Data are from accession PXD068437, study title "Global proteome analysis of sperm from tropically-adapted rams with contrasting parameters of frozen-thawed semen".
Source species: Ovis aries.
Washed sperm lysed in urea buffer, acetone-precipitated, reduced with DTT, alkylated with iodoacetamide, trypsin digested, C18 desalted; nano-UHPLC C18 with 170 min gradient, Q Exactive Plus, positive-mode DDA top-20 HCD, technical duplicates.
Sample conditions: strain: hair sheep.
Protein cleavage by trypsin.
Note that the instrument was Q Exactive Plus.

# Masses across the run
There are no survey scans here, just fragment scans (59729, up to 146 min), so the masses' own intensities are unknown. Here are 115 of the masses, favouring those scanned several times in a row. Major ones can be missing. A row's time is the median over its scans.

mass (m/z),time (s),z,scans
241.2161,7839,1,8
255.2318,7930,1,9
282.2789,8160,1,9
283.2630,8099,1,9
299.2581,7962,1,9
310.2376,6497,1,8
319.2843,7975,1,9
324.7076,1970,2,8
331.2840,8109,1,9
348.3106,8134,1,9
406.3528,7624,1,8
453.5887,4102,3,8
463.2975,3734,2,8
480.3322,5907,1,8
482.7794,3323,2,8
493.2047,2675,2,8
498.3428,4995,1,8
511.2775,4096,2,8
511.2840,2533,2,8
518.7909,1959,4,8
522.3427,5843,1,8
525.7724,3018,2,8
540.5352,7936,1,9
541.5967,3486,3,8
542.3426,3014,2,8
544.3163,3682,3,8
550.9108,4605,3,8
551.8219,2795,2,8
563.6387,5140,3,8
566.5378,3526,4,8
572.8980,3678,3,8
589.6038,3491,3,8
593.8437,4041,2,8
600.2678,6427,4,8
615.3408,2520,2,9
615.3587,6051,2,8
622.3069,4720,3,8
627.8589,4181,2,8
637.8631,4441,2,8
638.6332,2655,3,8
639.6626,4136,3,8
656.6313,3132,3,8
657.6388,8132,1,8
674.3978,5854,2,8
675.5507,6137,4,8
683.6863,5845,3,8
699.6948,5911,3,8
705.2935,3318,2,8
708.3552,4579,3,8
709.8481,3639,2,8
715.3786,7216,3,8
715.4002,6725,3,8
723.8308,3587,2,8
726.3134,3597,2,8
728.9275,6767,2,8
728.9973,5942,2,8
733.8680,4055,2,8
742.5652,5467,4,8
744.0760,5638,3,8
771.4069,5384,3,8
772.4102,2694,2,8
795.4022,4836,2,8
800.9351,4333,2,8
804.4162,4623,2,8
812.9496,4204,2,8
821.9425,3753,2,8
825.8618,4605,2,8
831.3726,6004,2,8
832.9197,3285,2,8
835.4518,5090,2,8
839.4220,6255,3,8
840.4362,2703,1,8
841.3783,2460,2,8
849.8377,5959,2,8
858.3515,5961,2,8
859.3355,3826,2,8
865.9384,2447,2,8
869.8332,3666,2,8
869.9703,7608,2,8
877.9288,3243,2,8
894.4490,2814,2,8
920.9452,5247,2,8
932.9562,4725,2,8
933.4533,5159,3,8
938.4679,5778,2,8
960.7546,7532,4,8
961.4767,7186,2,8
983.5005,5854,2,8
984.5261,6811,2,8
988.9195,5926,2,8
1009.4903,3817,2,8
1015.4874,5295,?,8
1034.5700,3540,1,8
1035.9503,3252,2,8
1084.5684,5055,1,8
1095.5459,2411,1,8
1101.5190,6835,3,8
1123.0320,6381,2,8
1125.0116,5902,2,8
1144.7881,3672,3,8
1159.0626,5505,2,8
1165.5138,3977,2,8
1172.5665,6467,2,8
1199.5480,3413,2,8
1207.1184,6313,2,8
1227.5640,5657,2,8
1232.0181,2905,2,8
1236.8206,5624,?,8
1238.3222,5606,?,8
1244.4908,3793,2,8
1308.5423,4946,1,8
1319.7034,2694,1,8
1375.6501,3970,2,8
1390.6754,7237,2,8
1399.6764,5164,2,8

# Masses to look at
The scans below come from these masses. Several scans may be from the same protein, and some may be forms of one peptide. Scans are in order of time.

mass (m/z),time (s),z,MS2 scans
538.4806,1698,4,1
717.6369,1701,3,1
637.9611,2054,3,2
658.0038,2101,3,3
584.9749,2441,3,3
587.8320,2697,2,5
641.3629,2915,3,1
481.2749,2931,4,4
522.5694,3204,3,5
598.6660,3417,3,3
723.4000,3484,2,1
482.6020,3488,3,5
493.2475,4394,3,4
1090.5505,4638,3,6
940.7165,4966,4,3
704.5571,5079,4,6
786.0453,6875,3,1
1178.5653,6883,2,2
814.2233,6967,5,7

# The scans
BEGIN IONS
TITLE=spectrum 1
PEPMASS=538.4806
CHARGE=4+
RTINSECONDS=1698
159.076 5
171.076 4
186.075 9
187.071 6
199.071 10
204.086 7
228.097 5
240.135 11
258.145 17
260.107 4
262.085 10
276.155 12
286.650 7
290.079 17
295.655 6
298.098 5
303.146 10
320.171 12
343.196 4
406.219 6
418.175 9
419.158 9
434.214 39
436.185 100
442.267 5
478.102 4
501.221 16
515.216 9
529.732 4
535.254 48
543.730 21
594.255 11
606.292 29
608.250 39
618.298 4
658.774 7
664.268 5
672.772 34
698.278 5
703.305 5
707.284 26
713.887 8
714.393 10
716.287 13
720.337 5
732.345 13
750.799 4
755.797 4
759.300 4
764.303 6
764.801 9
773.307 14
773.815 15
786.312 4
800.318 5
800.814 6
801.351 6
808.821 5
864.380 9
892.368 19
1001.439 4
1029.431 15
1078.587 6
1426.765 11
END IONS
Identified fragments: 276.155: y2, 436.185: y3, 535.254: y4, 606.292: y5, 720.337: y6, 320.171: b2, 434.214: b3, 618.298: b5, 732.345: b6, 892.368: b7, 1029.431: b8, 515.216: b8²⁺, 543.730: b9²⁺, 608.250: b10²⁺, 672.772: b11²⁺, 716.287: b12²⁺, 773.307: b13²⁺, 808.821: b14²⁺, 258.145: y2-H2O, 418.175: y3-H2O, 419.158: y3-NH3, 703.305: y6-NH3, 303.146: b2-NH3, 707.284: b12-H2O²⁺, 764.303: b13-H2O²⁺, 764.801: b13-NH3²⁺, 800.318: b14-NH3²⁺, 406.219: a3, 864.380: a7, 1001.439: a8, 159.076: internal GE-CO, 187.071: internal GE, 260.107: internal VC[Carbamidomethyl], 262.085: internal C[Carbamidomethyl]E-CO, 290.079: internal C[Carbamidomethyl]E, 298.098: internal C[Carbamidomethyl]H, 773.815: b13²⁺ M+1, 800.814: b14-NH3²⁺ M+1
Sequences that fit:
1. YRNPSNC[Carbamidomethyl]HGEESNAVC[Carbamidomethyl]EK [very high]
Protein: Alpha-2-macroglobulin (JEQ12_014972, A0A836D4P6)

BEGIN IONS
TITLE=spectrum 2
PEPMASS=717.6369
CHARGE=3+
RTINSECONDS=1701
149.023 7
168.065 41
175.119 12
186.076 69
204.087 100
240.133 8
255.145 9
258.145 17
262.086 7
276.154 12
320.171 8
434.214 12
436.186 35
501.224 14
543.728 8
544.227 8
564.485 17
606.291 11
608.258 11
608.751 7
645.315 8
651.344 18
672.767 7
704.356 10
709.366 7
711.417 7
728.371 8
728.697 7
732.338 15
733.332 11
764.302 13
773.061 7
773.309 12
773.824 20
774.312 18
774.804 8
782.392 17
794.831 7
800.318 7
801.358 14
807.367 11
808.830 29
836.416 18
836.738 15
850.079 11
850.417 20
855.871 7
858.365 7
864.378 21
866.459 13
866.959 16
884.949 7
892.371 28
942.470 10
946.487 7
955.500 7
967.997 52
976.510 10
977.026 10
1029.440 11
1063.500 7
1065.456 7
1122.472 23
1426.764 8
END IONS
The same neutral mass as scan 1, in a different charge state and at about the same time. Recurring here: that scan's b9²⁺, b10²⁺, b11²⁺, b13²⁺, b14²⁺, y2, y3 and y5.
Identified fragments: 276.154: y2, 436.186: y3, 606.291: y5, 807.367: y7, 1065.456: y9, 1122.472: y10, 320.171: b2, 434.214: b3, 732.338: b6, 892.371: b7, 1029.440: b8, 543.728: b9²⁺, 608.258: b10²⁺, 672.767: b11²⁺, 773.309: b13²⁺, 808.830: b14²⁺, 858.365: b15²⁺, 258.145: y2-H2O, 764.302: b13-H2O²⁺, 800.318: b14-NH3²⁺, 864.378: a7, 544.227: b9²⁺ M+1
Sequences that fit:
1. YRNPSNC[Carbamidomethyl]HGEESNAVC[Carbamidomethyl]EK [very high]
Protein: Alpha-2-macroglobulin (JEQ12_014972, A0A836D4P6)

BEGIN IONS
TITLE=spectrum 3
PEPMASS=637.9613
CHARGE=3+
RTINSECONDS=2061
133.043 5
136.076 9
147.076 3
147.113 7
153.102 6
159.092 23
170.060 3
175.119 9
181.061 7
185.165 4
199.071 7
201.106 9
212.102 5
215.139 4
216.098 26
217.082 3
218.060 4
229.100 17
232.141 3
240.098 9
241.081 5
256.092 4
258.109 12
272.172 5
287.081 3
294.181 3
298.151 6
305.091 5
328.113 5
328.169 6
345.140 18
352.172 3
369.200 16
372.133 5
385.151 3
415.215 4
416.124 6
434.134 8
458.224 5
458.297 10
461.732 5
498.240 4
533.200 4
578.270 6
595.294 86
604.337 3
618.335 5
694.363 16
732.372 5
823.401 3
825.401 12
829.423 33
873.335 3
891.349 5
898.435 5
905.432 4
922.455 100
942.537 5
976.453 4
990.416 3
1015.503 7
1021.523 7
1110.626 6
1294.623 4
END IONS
Identified fragments: 175.119: y1, 232.141: y2, 369.200: y3, 498.240: y4, 595.294: y5, 298.151: y5²⁺, 694.363: y6, 825.401: y7, 922.455: y8, 461.732: y8²⁺, 1021.523: y9, 1294.623: y12, 216.098: b2, 345.140: b3, 458.224: b4, 891.349: b8, 990.416: b9, 352.172: y3-NH3, 578.270: y5-NH3, 905.432: y8-NH3, 199.071: b2-NH3, 328.113: b3-NH3, 873.335: b8-H2O, 201.106: internal PM-CO, 217.082: internal SE, 218.060: internal C[Carbamidomethyl]G, 229.100: internal PM, 287.081: internal C[Carbamidomethyl]GS-H2O, 305.091: internal C[Carbamidomethyl]GS, 328.169: internal VPM, 434.134: internal C[Carbamidomethyl]GSE, 133.043: immonium C(cam)
Sequences that fit:
1. SQELC[Carbamidomethyl]GSEVPMVPEHGR [very high]
Protein: Alpha-2-macroglobulin (JEQ12_014972, A0A836D4P6)
Further peaks fit a co-eluting peptide: EQWPNC[Carbamidomethyl]PTIK, 2+, precursor 636.81. Ions: 147.113: y1, 258.109: b2, 458.297: y4, 732.372: y6, 829.423: y7, 1015.503: y8

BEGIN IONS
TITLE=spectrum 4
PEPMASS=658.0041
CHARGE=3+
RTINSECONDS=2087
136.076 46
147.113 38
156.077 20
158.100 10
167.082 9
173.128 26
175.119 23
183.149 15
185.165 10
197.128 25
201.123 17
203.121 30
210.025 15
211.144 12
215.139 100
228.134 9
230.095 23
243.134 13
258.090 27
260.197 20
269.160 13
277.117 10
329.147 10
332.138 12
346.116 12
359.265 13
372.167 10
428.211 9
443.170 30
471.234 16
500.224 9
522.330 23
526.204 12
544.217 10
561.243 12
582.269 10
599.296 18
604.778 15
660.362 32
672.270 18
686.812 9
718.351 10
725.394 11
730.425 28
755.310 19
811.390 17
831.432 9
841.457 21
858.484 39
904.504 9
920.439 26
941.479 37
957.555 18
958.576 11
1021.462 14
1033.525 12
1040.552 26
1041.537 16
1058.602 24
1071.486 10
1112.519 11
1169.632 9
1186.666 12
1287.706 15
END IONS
Identified fragments: 147.113: y1, 260.197: y2, 359.265: y3, 522.330: y4, 730.425: y6, 858.484: y7, 957.555: y8, 1058.602: y9, 1186.666: y10, 1287.706: y11, 243.134: b2, 500.224: b4, 841.457: y7-NH3, 1169.632: y10-NH3, 215.139: a2, 346.116: internal C[Carbamidomethyl]GQ, 372.167: internal AHY, 443.170: internal PC[Carbamidomethyl]GQ, 471.234: internal AHYV, 544.217: internal PC[Carbamidomethyl]GQT, 136.076: immonium Y
Sequences that fit:
1. ELPC[Carbamidomethyl]GQTQTVQAHYVLK [very high]
Protein: Alpha-2-macroglobulin (JEQ12_014972, A0A836D4P6)

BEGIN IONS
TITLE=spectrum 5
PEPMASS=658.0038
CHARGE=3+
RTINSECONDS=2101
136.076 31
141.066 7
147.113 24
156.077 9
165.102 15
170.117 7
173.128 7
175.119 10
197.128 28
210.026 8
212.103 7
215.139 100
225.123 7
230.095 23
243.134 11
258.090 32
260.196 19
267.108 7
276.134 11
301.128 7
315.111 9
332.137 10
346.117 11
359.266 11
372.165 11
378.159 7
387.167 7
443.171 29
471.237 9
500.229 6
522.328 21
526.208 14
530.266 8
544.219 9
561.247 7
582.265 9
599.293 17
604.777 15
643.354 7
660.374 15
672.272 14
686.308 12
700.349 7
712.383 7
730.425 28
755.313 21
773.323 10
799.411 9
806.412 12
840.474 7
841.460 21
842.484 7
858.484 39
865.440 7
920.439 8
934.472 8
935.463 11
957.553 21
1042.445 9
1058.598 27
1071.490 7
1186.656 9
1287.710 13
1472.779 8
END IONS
Same precursor as scan 4 and at about the same time. Shared peaks include scan 4's y3, y4, y6, y7, y8, y9, y10 and y11.
Identified fragments: 147.113: y1, 260.196: y2, 359.266: y3, 522.328: y4, 730.425: y6, 858.484: y7, 957.553: y8, 1058.598: y9, 1186.656: y10, 1287.710: y11, 1472.779: y13, 865.440: y15²⁺, 243.134: b2, 841.460: y7-NH3, 225.123: b2-H2O, 215.139: a2, 230.095: internal PC[Carbamidomethyl]-CO, 258.090: internal PC[Carbamidomethyl], 301.128: internal HY, 315.111: internal PC[Carbamidomethyl]G, 346.117: internal C[Carbamidomethyl]GQ, 372.165: internal AHY, 443.171: internal PC[Carbamidomethyl]GQ, 471.237: internal AHYV, 500.229: internal QAHY, 544.219: internal PC[Carbamidomethyl]GQT, 672.272: internal PC[Carbamidomethyl]GQTQ, 136.076: immonium Y
Sequences that fit:
1. ELPC[Carbamidomethyl]GQTQTVQAHYVLK [very high]
Protein: Alpha-2-macroglobulin (JEQ12_014972, A0A836D4P6)

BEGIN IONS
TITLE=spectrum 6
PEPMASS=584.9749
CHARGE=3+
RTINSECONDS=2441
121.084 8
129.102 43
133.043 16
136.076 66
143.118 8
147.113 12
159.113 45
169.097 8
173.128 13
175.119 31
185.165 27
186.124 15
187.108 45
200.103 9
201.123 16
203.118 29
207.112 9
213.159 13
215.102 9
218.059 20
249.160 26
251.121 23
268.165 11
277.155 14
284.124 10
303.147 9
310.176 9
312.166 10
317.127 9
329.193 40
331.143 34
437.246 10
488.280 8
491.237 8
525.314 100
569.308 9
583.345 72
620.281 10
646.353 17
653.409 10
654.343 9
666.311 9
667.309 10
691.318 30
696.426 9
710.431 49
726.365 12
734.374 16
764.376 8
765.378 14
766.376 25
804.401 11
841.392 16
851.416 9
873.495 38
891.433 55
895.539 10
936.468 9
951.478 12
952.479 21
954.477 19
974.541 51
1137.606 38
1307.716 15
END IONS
Identified fragments: 175.119: y1, 329.193: y3, 525.314: y5, 653.409: y6, 710.431: y7, 873.495: y8, 437.246: y8²⁺, 974.541: y9, 1137.606: y10, 569.308: y10²⁺, 1307.716: y12, 734.374: y13²⁺, 187.108: b2, 312.166: y3-NH3, 169.097: b2-H2O, 268.165: b3-H2O, 159.113: a2, 186.124: internal GK, 218.059: internal C[Carbamidomethyl]G, 249.160: internal LY-CO, 277.155: internal LY, 317.127: internal VC[Carbamidomethyl]G, 331.143: internal C[Carbamidomethyl]GL, 133.043: immonium C(cam), 136.076: immonium Y
Sequences that fit:
1. VSVC[Carbamidomethyl]GLYTYGKPVPGR [very high]
Protein: Alpha-2-macroglobulin (JEQ12_014972, A0A836D4P6)

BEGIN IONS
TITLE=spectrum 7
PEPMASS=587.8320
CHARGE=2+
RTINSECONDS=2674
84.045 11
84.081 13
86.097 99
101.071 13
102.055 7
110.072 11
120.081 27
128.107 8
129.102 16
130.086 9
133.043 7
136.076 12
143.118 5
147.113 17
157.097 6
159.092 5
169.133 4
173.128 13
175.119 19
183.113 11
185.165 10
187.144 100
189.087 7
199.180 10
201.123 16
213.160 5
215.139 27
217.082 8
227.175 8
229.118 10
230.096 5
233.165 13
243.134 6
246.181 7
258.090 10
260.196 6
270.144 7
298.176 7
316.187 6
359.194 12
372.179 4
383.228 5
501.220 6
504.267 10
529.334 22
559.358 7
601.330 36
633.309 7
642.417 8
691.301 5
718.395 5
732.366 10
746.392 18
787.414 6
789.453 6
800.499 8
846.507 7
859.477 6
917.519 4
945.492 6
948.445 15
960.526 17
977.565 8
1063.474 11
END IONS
Identified fragments: 147.113: y1, 246.181: y2, 504.267: y4, 633.309: y5, 746.392: y6, 859.477: y7, 960.526: y8, 215.139: b2, 316.187: b3, 129.102: y1-H2O, 130.086: y1-NH3, 298.176: b3-H2O, 187.144: a2, 372.179: internal LEE, 501.220: internal LEEE, 84.045: immonium E-H2O, 84.081: immonium K-NH3, 86.097: immonium L/I, 102.055: immonium E
Sequences that fit:
1. TITILEEEVK [very high]
Protein: Alpha-2-macroglobulin (JEQ12_014972, A0A836D4P6)

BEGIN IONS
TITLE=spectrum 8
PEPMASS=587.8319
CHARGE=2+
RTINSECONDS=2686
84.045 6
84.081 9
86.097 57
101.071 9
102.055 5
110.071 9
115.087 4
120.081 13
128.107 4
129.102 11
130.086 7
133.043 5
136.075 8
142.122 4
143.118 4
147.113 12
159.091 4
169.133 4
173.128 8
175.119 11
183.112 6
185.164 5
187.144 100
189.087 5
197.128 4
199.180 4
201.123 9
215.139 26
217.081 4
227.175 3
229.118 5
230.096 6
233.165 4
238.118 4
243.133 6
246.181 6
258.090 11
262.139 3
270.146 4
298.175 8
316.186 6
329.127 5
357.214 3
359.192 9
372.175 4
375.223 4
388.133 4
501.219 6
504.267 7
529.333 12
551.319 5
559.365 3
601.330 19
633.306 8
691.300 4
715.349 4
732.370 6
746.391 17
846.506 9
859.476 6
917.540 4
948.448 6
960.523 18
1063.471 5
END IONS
Same precursor as scan 7 and at about the same time. The peaks in common include scan 7's b3, y1, y2, y4, y5, y6, y7 and y8.
Identified fragments: 147.113: y1, 246.181: y2, 375.223: y3, 504.267: y4, 633.306: y5, 746.391: y6, 859.476: y7, 960.523: y8, 215.139: b2, 316.186: b3, 129.102: y1-H2O, 130.086: y1-NH3, 357.214: y3-H2O, 197.128: b2-H2O, 298.175: b3-H2O, 187.144: a2, 199.180: internal IL-CO, 201.123: internal EV-CO, 227.175: internal IL, 229.118: internal EV, 243.133: internal LE, 372.175: internal LEE, 388.133: internal EEE, 501.219: internal LEEE, 84.045: immonium E-H2O, 84.081: immonium K-NH3, 86.097: immonium L/I, 102.055: immonium E
Sequences that fit:
1. TITILEEEVK [very high]
Protein: Alpha-2-macroglobulin (JEQ12_014972, A0A836D4P6)

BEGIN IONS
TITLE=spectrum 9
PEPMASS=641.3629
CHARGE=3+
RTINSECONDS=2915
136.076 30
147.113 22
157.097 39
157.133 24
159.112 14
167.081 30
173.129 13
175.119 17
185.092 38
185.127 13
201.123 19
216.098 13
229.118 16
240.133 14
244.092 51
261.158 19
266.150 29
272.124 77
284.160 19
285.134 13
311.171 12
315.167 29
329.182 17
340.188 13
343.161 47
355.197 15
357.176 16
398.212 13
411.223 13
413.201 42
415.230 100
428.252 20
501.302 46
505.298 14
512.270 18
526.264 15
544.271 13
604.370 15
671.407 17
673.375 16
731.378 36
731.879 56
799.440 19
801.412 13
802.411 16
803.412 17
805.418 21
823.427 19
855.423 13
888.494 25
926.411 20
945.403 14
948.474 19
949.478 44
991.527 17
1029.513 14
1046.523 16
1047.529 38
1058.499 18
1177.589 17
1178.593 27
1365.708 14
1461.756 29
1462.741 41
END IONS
Identified fragments: 147.113: y1, 501.302: y4, 671.407: y6, 823.427: b8, 991.527: b10, 888.494: b17²⁺, 805.418: b8-H2O, 159.112: a2
Sequences that fit:
1. VSVHLEASPAFLAVPEKK [high]
Protein: Alpha-2-macroglobulin (JEQ12_014972, A0A836D4P6)

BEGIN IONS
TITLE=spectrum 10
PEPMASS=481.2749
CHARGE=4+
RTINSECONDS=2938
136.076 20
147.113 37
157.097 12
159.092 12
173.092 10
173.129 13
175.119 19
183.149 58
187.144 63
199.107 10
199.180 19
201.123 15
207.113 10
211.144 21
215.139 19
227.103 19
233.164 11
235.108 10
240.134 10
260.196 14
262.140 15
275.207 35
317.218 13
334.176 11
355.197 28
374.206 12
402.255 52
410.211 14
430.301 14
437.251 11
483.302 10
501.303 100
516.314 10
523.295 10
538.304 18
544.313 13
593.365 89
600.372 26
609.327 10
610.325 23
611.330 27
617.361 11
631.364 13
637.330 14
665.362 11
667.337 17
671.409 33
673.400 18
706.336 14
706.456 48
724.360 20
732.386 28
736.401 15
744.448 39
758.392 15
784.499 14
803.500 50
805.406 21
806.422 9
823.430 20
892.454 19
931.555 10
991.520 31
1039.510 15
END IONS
The same neutral mass as scan 9, in a different charge state and at about the same time. Shared peaks include that scan's b8, b10, y1, y4 and y6.
Identified fragments: 147.113: y1, 275.207: y2, 501.303: y4, 600.372: y5, 671.409: y6, 784.499: y7, 931.555: y8, 665.362: b6, 736.401: b7, 823.430: b8, 991.520: b10, 355.197: internal PEK, 437.251: internal SVHL
Sequences that fit:
1. VSVHLEASPAFLAVPEKK [very high]
Protein: Alpha-2-macroglobulin (JEQ12_014972, A0A836D4P6)
Further peaks fit a co-eluting peptide: GVPIYLGIK, 2+, precursor 480.30. Ions: 157.097: b2, 260.196: y2, 317.218: y3, 430.301: y4, 593.365: y5, 803.500: y7

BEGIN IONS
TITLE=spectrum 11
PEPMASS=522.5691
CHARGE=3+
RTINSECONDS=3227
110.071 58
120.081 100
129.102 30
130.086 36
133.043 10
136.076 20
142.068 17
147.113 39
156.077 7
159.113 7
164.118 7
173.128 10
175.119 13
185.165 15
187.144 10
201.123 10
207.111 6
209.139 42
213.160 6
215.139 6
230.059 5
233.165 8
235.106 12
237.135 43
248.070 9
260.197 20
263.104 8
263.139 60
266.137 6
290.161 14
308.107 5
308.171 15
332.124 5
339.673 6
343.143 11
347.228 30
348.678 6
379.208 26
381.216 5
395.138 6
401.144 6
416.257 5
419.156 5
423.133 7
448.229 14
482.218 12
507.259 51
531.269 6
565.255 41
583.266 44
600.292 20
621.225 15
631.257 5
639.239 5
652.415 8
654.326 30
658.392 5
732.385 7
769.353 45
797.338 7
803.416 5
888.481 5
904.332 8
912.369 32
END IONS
Identified fragments: nothing assigned
Sequences that fit: unassigned

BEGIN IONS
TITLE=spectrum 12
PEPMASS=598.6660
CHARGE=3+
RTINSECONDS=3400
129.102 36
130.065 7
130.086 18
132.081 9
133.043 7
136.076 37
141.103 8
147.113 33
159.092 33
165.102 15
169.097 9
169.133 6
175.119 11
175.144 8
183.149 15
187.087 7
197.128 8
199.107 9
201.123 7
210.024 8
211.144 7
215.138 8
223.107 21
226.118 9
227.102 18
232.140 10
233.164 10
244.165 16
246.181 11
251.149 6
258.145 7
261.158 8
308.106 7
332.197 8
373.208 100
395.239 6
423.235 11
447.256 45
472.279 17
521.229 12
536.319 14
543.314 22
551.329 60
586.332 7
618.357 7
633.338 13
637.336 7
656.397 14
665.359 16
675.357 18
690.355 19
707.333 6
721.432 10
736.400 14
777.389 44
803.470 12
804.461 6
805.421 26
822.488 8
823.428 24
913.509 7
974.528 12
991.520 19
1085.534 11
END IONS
Against scan 9, this peptide measures about 128.09 Da lighter. The peaks in common include scan 9's b8, b10 and y1. Moved by the same mass: scan 9's y4 to 373.208 (y3 here), y6 to 543.314 (y5 here).
Identified fragments: 147.113: y1, 373.208: y3, 472.279: y4, 543.314: y5, 656.397: y6, 803.470: y7, 423.235: b4, 536.319: b5, 665.359: b6, 736.400: b7, 823.428: b8, 991.520: b10, 129.102: y1-H2O, 130.086: y1-NH3, 258.145: y2-H2O, 169.097: b2-H2O, 805.421: b8-H2O, 395.239: a4, 332.197: internal AFL
Sequences that fit:
1. VSVHLEASPAFLAVPEK [very high]
Protein: Alpha-2-macroglobulin (JEQ12_014972, A0A836D4P6)

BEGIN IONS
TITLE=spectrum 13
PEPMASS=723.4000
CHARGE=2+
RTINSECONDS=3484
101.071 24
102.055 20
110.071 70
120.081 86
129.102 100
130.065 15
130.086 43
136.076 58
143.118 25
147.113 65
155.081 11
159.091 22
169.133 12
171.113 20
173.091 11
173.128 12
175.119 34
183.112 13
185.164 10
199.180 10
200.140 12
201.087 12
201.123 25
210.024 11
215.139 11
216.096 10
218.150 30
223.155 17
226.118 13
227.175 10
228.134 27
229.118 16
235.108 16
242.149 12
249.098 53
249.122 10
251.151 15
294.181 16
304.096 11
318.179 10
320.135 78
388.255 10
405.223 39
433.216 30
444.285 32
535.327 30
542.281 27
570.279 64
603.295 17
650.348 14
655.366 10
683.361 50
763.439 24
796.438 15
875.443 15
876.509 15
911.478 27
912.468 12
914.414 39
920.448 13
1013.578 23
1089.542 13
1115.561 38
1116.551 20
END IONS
Identified fragments: 147.113: y1, 218.150: y2, 388.255: y4, 535.327: y5, 650.348: y6, 763.439: y7, 876.509: y8, 1013.578: y9, 249.098: b2, 320.135: b3, 433.216: b4, 570.279: b5, 683.361: b6, 796.438: b7, 911.478: b8, 1115.561: b10, 129.102: y1-H2O, 130.086: y1-NH3, 200.140: y2-H2O, 201.123: y2-NH3, 405.223: a4, 542.281: a5, 655.366: a6, 143.118: internal GL-CO, 171.113: internal GL, 199.180: internal II-CO, 223.155: internal IH-CO, 227.175: internal II, 229.118: internal ID, 242.149: internal GLA, 251.151: internal IH, 318.179: internal FGL, 101.071: immonium Q, 110.071: immonium H, 120.081: immonium F
Sequences that fit:
1. [Gln->pyro-Glu]-QHAIHIIDFGLAK [very high]
Protein: non-specific serine/threonine protein kinase (JEQ12_016783, A0A6P7E4N6)

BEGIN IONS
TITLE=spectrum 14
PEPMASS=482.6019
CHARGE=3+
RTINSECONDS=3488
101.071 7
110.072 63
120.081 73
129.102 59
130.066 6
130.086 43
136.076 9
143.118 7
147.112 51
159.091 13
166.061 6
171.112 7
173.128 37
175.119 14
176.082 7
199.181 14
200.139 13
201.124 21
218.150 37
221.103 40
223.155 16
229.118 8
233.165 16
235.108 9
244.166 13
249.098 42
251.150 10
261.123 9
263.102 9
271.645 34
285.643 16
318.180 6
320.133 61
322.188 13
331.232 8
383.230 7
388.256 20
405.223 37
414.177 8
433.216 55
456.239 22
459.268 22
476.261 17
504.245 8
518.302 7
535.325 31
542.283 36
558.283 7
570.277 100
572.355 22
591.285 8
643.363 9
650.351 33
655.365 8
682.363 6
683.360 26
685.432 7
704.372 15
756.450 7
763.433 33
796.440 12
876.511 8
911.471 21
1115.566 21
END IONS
Same neutral mass as scan 13, at another charge and at about the same time. Shared peaks include scan 13's b10, y1, y2, y4, y5, y6, y7 and y8.
Identified fragments: 147.112: y1, 218.150: y2, 331.232: y3, 388.256: y4, 535.325: y5, 650.351: y6, 763.433: y7, 876.511: y8, 249.098: b2, 320.133: b3, 433.216: b4, 570.277: b5, 285.643: b5²⁺, 683.360: b6, 796.440: b7, 911.471: b8, 456.239: b8²⁺, 1115.566: b10, 558.283: b10²⁺, 129.102: y1-H2O, 130.086: y1-NH3, 200.139: y2-H2O, 201.124: y2-NH3, 518.302: y5-NH3, 221.103: a2, 405.223: a4, 542.283: a5, 655.365: a6, 143.118: internal GL-CO, 171.112: internal GL, 223.155: internal IH-CO, 229.118: internal ID, 235.108: internal DF-CO, 251.150: internal IH, 263.102: internal DF, 318.180: internal FGL, 322.188: internal HAI, 101.071: immonium Q, 110.072: immonium H, 120.081: immonium F
Sequences that fit:
1. [Gln->pyro-Glu]-QHAIHIIDFGLAK [very high]
Protein: non-specific serine/threonine protein kinase (JEQ12_016783, A0A6P7E4N6)

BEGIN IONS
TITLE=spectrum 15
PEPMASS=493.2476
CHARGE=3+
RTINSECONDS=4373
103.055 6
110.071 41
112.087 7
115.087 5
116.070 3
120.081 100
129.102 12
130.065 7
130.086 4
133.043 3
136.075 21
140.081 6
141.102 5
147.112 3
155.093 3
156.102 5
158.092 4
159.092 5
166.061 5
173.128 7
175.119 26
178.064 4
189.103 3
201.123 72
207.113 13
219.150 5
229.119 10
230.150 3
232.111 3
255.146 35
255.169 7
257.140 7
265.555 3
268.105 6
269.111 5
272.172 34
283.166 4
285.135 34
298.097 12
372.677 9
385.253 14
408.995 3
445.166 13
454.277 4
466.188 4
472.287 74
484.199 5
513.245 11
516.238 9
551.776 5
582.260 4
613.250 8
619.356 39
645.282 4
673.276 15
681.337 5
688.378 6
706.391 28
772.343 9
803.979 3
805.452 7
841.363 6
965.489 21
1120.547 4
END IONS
Identified fragments: 175.119: y1, 272.172: y2, 385.253: y3, 472.287: y4, 619.356: y5, 706.391: y6, 805.452: y7, 965.489: y8, 551.776: y9²⁺, 229.119: b2, 513.245: b4, 673.276: b5, 772.343: b6, 158.092: y1-NH3, 255.146: y2-NH3, 454.277: y4-H2O, 688.378: y6-H2O, 841.363: b7-H2O, 201.123: a2, 645.282: a5, 257.140: internal FH-CO, 285.135: internal FH, 298.097: internal HC[Carbamidomethyl], 445.166: internal FHC[Carbamidomethyl], 484.199: internal HC[Carbamidomethyl]VS, 110.071: immonium H, 112.087: immonium R-NH3, 120.081: immonium F, 133.043: immonium C(cam)
Sequences that fit:
1. DLFHC[Carbamidomethyl]VSFSLPR [very high]
Protein: Alpha-2-macroglobulin (JEQ12_014972, A0A836D4P6)

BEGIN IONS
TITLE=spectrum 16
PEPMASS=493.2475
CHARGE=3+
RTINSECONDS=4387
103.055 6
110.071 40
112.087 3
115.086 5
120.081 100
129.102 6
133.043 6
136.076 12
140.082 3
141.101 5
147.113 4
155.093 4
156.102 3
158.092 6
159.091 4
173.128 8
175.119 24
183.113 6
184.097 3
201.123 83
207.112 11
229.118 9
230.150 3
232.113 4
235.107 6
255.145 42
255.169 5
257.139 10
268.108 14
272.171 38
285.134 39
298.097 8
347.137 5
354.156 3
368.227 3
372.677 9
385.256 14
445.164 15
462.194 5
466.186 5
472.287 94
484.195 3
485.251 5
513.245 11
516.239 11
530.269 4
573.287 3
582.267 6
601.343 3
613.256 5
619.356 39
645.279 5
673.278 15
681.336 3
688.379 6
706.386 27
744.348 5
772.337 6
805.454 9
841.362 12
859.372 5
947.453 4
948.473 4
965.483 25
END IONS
The same precursor as scan 15 and at about the same time. The peaks in common include scan 15's y1, y2, y3, y4, y5, y6, y7 and y8.
Identified fragments: 175.119: y1, 272.171: y2, 385.256: y3, 472.287: y4, 619.356: y5, 706.386: y6, 805.454: y7, 965.483: y8, 229.118: b2, 513.245: b4, 673.278: b5, 772.337: b6, 859.372: b7, 158.092: y1-NH3, 255.145: y2-NH3, 368.227: y3-NH3, 601.343: y5-H2O, 688.379: y6-H2O, 948.473: y8-NH3, 841.362: b7-H2O, 201.123: a2, 485.251: a4, 645.279: a5, 744.348: a6, 207.112: internal SF-CO, 235.107: internal SF, 257.139: internal FH-CO, 285.134: internal FH, 298.097: internal HC[Carbamidomethyl], 347.137: internal C[Carbamidomethyl]VS, 445.164: internal FHC[Carbamidomethyl], 484.195: internal HC[Carbamidomethyl]VS, 110.071: immonium H, 112.087: immonium R-NH3, 120.081: immonium F, 133.043: immonium C(cam)
Sequences that fit:
1. DLFHC[Carbamidomethyl]VSFSLPR [very high]
Protein: Alpha-2-macroglobulin (JEQ12_014972, A0A836D4P6)

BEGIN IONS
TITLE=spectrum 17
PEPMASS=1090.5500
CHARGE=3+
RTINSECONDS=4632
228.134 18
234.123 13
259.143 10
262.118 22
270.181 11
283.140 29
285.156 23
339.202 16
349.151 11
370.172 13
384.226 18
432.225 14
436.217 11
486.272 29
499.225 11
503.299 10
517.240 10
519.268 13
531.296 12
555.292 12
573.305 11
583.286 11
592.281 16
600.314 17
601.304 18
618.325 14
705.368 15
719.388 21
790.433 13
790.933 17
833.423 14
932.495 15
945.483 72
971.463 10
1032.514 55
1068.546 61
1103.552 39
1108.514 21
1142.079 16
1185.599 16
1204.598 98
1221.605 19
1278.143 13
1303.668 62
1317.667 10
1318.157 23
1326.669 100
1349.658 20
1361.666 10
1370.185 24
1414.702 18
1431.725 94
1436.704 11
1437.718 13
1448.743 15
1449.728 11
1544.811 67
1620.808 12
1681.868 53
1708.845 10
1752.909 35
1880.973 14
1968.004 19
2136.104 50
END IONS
Identified fragments: 519.268: y4, 719.388: y6, 945.483: y8, 1032.514: y9, 1103.552: y10, 1204.598: y11, 1303.668: y12, 1431.725: y13, 1544.811: y14, 1681.868: y15, 1752.909: y16, 1880.973: y17, 1968.004: y18, 2136.104: y20, 1068.546: y20²⁺, 1142.079: y21²⁺, 1185.599: y22²⁺, 1278.143: y24²⁺, 1326.669: y25²⁺, 1370.185: y26²⁺, 270.181: b3, 384.226: b4, 531.296: b5, 618.325: b6, 1414.702: y13-NH3, 1317.667: y25-H2O²⁺, 1318.157: y25-NH3²⁺, 1361.666: y26-NH3²⁺, 600.314: b6-H2O, 601.304: b6-NH3, 503.299: a5, 228.134: internal LN, 234.123: internal NF-CO, 262.118: internal NF, 283.140: internal PGQ, 285.156: internal GLN, 349.151: internal NFS, 370.172: internal SPGQ, 432.225: internal GLNF, 517.240: internal PGQSF, 592.281: internal PASQAH
Sequences that fit:
1. VGLNFSPGQSFPASQAHLQVTASPESLC[Carbamidomethyl]ALR [very high]
Protein: Alpha-2-macroglobulin (JEQ12_014972, A0A836D4P6)

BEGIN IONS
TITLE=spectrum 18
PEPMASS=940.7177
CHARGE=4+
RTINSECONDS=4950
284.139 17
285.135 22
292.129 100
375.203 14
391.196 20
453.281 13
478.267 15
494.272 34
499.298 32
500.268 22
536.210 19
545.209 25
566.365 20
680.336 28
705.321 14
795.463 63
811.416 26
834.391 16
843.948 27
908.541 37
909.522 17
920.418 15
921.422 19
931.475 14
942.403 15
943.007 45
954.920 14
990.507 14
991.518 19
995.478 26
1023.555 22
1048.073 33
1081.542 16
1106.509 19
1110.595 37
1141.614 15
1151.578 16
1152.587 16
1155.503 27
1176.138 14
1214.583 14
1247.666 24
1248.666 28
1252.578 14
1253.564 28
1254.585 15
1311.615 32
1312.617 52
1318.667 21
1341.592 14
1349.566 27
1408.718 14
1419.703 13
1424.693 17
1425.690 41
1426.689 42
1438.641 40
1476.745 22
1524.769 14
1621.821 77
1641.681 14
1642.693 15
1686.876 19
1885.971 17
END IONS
Identified fragments: 499.298: y4, 908.541: y8, 1023.555: y9, 1110.595: y10, 1247.666: y11, 1318.667: y12, 1476.745: y14, 1686.876: y16, 843.948: y16²⁺, 943.007: y18²⁺, 1048.073: y20²⁺, 1176.138: y23²⁺, 292.129: b3, 391.196: b4, 1426.689: b26²⁺, 536.210: internal YDWA, 1248.666: y11 M+1
Sequences that fit:
1. SGFVFDYEYDWAGKPLPTPIGTAHSDLPAQPQVR [high]
Protein: non-specific serine/threonine protein kinase (JEQ12_016783, A0A6P7E4N6)

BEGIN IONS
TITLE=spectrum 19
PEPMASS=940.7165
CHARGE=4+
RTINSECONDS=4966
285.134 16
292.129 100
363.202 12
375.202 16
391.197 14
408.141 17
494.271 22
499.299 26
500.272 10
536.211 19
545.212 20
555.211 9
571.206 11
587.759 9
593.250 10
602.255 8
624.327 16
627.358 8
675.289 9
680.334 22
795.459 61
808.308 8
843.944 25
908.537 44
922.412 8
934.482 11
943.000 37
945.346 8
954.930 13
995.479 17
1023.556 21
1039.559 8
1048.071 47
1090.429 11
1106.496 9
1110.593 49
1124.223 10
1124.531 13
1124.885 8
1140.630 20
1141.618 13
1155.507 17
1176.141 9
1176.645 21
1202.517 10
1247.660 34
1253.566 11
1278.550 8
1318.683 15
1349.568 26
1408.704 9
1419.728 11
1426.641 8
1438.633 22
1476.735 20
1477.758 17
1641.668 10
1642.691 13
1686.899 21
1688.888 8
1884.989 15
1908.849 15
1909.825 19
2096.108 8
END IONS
Same precursor as scan 18 and at about the same time. Shared peaks include that scan's y11, y12, y14, y16, y16²⁺, y18²⁺, y20²⁺ and y23²⁺.
Identified fragments: 499.299: y4, 627.358: y5, 795.459: y7, 908.537: y8, 1023.556: y9, 1110.593: y10, 1247.660: y11, 624.327: y11²⁺, 1318.683: y12, 1419.728: y13, 1476.735: y14, 1686.899: y16, 843.944: y16²⁺, 1884.989: y18, 943.000: y18²⁺, 1048.071: y20²⁺, 1140.630: y22²⁺, 1176.141: y23²⁺, 292.129: b3, 391.197: b4, 1426.641: b26²⁺, 934.482: y18-NH3²⁺, 1039.559: y20-NH3²⁺, 363.202: a4, 408.141: internal DYE, 536.211: internal YDWA, 555.211: internal FDYE, 571.206: internal DYEY, 1176.645: y23²⁺ M+1
Sequences that fit:
1. SGFVFDYEYDWAGKPLPTPIGTAHSDLPAQPQVR [very high]
Protein: non-specific serine/threonine protein kinase (JEQ12_016783, A0A6P7E4N6)

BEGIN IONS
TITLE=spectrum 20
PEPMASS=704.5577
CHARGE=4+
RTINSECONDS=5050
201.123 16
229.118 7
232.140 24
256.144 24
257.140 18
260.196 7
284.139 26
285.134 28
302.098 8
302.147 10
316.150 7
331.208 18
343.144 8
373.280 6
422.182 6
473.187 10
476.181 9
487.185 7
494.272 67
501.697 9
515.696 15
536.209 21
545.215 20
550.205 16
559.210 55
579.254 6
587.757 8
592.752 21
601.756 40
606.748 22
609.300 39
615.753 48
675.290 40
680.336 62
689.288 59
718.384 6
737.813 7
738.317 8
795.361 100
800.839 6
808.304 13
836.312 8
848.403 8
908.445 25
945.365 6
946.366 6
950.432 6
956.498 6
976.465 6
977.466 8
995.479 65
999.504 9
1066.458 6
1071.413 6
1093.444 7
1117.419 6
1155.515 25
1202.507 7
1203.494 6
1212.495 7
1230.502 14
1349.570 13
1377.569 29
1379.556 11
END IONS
Identified fragments: nothing assigned
Sequences that fit: no peptide assigned

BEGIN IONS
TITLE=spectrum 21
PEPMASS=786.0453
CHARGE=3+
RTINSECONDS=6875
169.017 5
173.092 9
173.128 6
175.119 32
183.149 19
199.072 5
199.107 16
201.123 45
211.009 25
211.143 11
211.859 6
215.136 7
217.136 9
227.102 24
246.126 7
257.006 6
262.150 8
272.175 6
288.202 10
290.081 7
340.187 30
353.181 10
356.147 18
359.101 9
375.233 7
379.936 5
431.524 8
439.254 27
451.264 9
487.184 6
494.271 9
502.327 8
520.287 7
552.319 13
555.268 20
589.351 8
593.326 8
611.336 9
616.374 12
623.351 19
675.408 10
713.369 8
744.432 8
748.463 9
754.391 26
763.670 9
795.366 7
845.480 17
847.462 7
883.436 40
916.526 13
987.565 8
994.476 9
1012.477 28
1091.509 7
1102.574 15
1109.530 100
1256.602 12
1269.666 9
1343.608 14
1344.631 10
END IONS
Identified fragments: 175.119: y1, 288.202: y2, 451.264: y3, 552.319: y4, 623.351: y5, 754.391: y6, 883.436: y7, 1012.477: y8, 1109.530: y9, 555.268: y9²⁺, 1256.602: y10, 173.092: b2, 611.336: b6, 1344.631: b12, 994.476: y8-H2O, 1091.509: y9-H2O, 593.326: b6-H2O, 183.149: internal PI-CO, 199.107: internal TP, 211.143: internal PI, 227.102: internal PE, 290.081: internal C[Carbamidomethyl]E, 340.187: internal PIE, 356.147: internal PEE, 439.254: internal PIEV, 487.184: internal PEEM
Sequences that fit:
1. ATPIEVLC[Carbamidomethyl]ESFPEEMATYLR [very high]
Protein: non-specific serine/threonine protein kinase (JEQ12_016783, A0A6P7E4N6)

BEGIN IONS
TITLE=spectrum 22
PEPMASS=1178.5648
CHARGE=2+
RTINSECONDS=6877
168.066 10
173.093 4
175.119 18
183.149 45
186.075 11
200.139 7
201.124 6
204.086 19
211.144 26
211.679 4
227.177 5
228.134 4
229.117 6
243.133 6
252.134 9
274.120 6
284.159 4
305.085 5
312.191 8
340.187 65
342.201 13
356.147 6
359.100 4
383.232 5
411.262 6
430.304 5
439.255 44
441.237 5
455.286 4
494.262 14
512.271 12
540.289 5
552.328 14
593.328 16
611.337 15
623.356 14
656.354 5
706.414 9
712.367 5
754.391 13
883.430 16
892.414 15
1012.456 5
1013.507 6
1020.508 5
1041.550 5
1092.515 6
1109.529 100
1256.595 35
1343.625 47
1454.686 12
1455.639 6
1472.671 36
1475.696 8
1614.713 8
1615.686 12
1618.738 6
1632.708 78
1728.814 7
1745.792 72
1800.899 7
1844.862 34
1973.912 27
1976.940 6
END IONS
Same neutral mass as scan 21, at another charge and at about the same time. The peaks in common include scan 21's b2, b6, y1, y5, y6, y7, y9 and y10.
Identified fragments: 175.119: y1, 623.356: y5, 754.391: y6, 883.430: y7, 1109.529: y9, 1256.595: y10, 1343.625: y11, 1472.671: y12, 1632.708: y13, 1745.792: y14, 1844.862: y15, 1973.912: y16, 1092.515: y18²⁺, 173.093: b2, 383.232: b4, 512.271: b5, 611.337: b6, 1013.507: b9, 1454.686: y12-H2O, 1455.639: y12-NH3, 1614.713: y13-H2O, 1615.686: y13-NH3, 252.134: b3-H2O, 494.262: b5-H2O, 593.328: b6-H2O, 706.414: b7-H2O, 183.149: internal PI-CO, 201.124: internal EV-CO, 211.144: internal PI, 229.117: internal EV, 243.133: internal IE, 274.120: internal LC[Carbamidomethyl], 312.191: internal TPI, 340.187: internal PIE, 342.201: internal IEV, 356.147: internal PEE, 439.255: internal PIEV, 441.237: internal TPIE, 455.286: internal IEVL, 712.367: internal PIEVLC[Carbamidomethyl]
Sequences that fit:
1. ATPIEVLC[Carbamidomethyl]ESFPEEMATYLR [very high]
Protein: non-specific serine/threonine protein kinase (JEQ12_016783, A0A6P7E4N6)

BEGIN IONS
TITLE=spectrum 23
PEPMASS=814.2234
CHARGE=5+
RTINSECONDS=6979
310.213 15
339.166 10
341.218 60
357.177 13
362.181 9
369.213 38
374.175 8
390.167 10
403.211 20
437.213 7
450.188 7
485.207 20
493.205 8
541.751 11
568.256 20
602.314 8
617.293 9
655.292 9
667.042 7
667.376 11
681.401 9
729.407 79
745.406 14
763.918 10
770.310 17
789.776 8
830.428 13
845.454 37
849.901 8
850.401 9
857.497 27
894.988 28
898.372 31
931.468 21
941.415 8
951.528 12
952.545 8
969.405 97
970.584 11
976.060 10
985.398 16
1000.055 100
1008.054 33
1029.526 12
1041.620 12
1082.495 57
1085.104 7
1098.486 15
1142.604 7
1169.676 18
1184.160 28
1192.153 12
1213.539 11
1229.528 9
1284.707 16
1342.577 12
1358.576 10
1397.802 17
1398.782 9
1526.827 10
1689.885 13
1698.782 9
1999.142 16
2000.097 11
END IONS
Identified fragments: nothing assigned
Sequences that fit: no confident match

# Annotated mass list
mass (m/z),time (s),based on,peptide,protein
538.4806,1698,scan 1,YRNPSNC[Carbamidomethyl]HGEESNAVC[Carbamidomethyl]EK,Alpha-2-macroglobulin (A0A836D4P6)
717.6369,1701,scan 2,YRNPSNC[Carbamidomethyl]HGEESNAVC[Carbamidomethyl]EK,Alpha-2-macroglobulin (A0A836D4P6)
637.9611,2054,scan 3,SQELC[Carbamidomethyl]GSEVPMVPEHGR,Alpha-2-macroglobulin (A0A836D4P6)
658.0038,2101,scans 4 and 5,ELPC[Carbamidomethyl]GQTQTVQAHYVLK,Alpha-2-macroglobulin (A0A836D4P6)
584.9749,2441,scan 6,VSVC[Carbamidomethyl]GLYTYGKPVPGR,Alpha-2-macroglobulin (A0A836D4P6)
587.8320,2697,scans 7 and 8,TITILEEEVK,Alpha-2-macroglobulin (A0A836D4P6)
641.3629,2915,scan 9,VSVHLEASPAFLAVPEKK,Alpha-2-macroglobulin (A0A836D4P6)
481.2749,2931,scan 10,VSVHLEASPAFLAVPEKK,Alpha-2-macroglobulin (A0A836D4P6)
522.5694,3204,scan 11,not assigned,-
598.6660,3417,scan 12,VSVHLEASPAFLAVPEK,Alpha-2-macroglobulin (A0A836D4P6)
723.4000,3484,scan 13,[Gln->pyro-Glu]-QHAIHIIDFGLAK,non-specific serine/threonine protein kinase (A0A6P7E4N6)
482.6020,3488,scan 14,[Gln->pyro-Glu]-QHAIHIIDFGLAK,non-specific serine/threonine protein kinase (A0A6P7E4N6)
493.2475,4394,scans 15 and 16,DLFHC[Carbamidomethyl]VSFSLPR,Alpha-2-macroglobulin (A0A836D4P6)
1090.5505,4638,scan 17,VGLNFSPGQSFPASQAHLQVTASPESLC[Carbamidomethyl]ALR,Alpha-2-macroglobulin (A0A836D4P6)
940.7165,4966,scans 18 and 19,SGFVFDYEYDWAGKPLPTPIGTAHSDLPAQPQVR,non-specific serine/threonine protein kinase (A0A6P7E4N6)
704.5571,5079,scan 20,not assigned,-
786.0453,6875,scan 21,ATPIEVLC[Carbamidomethyl]ESFPEEMATYLR,non-specific serine/threonine protein kinase (A0A6P7E4N6)
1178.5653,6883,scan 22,ATPIEVLC[Carbamidomethyl]ESFPEEMATYLR,non-specific serine/threonine protein kinase (A0A6P7E4N6)
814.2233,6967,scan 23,not assigned,-

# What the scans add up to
- Scans 1, 2, 3, 4, 5, 6, 7, 8, 9, 10, 12, 15, 16 and 17: 9 peptides of Alpha-2-macroglobulin (JEQ12_014972, A0A836D4P6). These scans cover residues 82-93, 238-263, 272-289, 467-483, 568-598, 832-849 and 887-903 of its 1693 residues.
- Scans 13, 14, 18, 19, 21 and 22: 3 peptides of non-specific serine/threonine protein kinase (JEQ12_016783, A0A6P7E4N6). These scans cover residues 180-192, 272-291 and 318-351 of its 414 residues.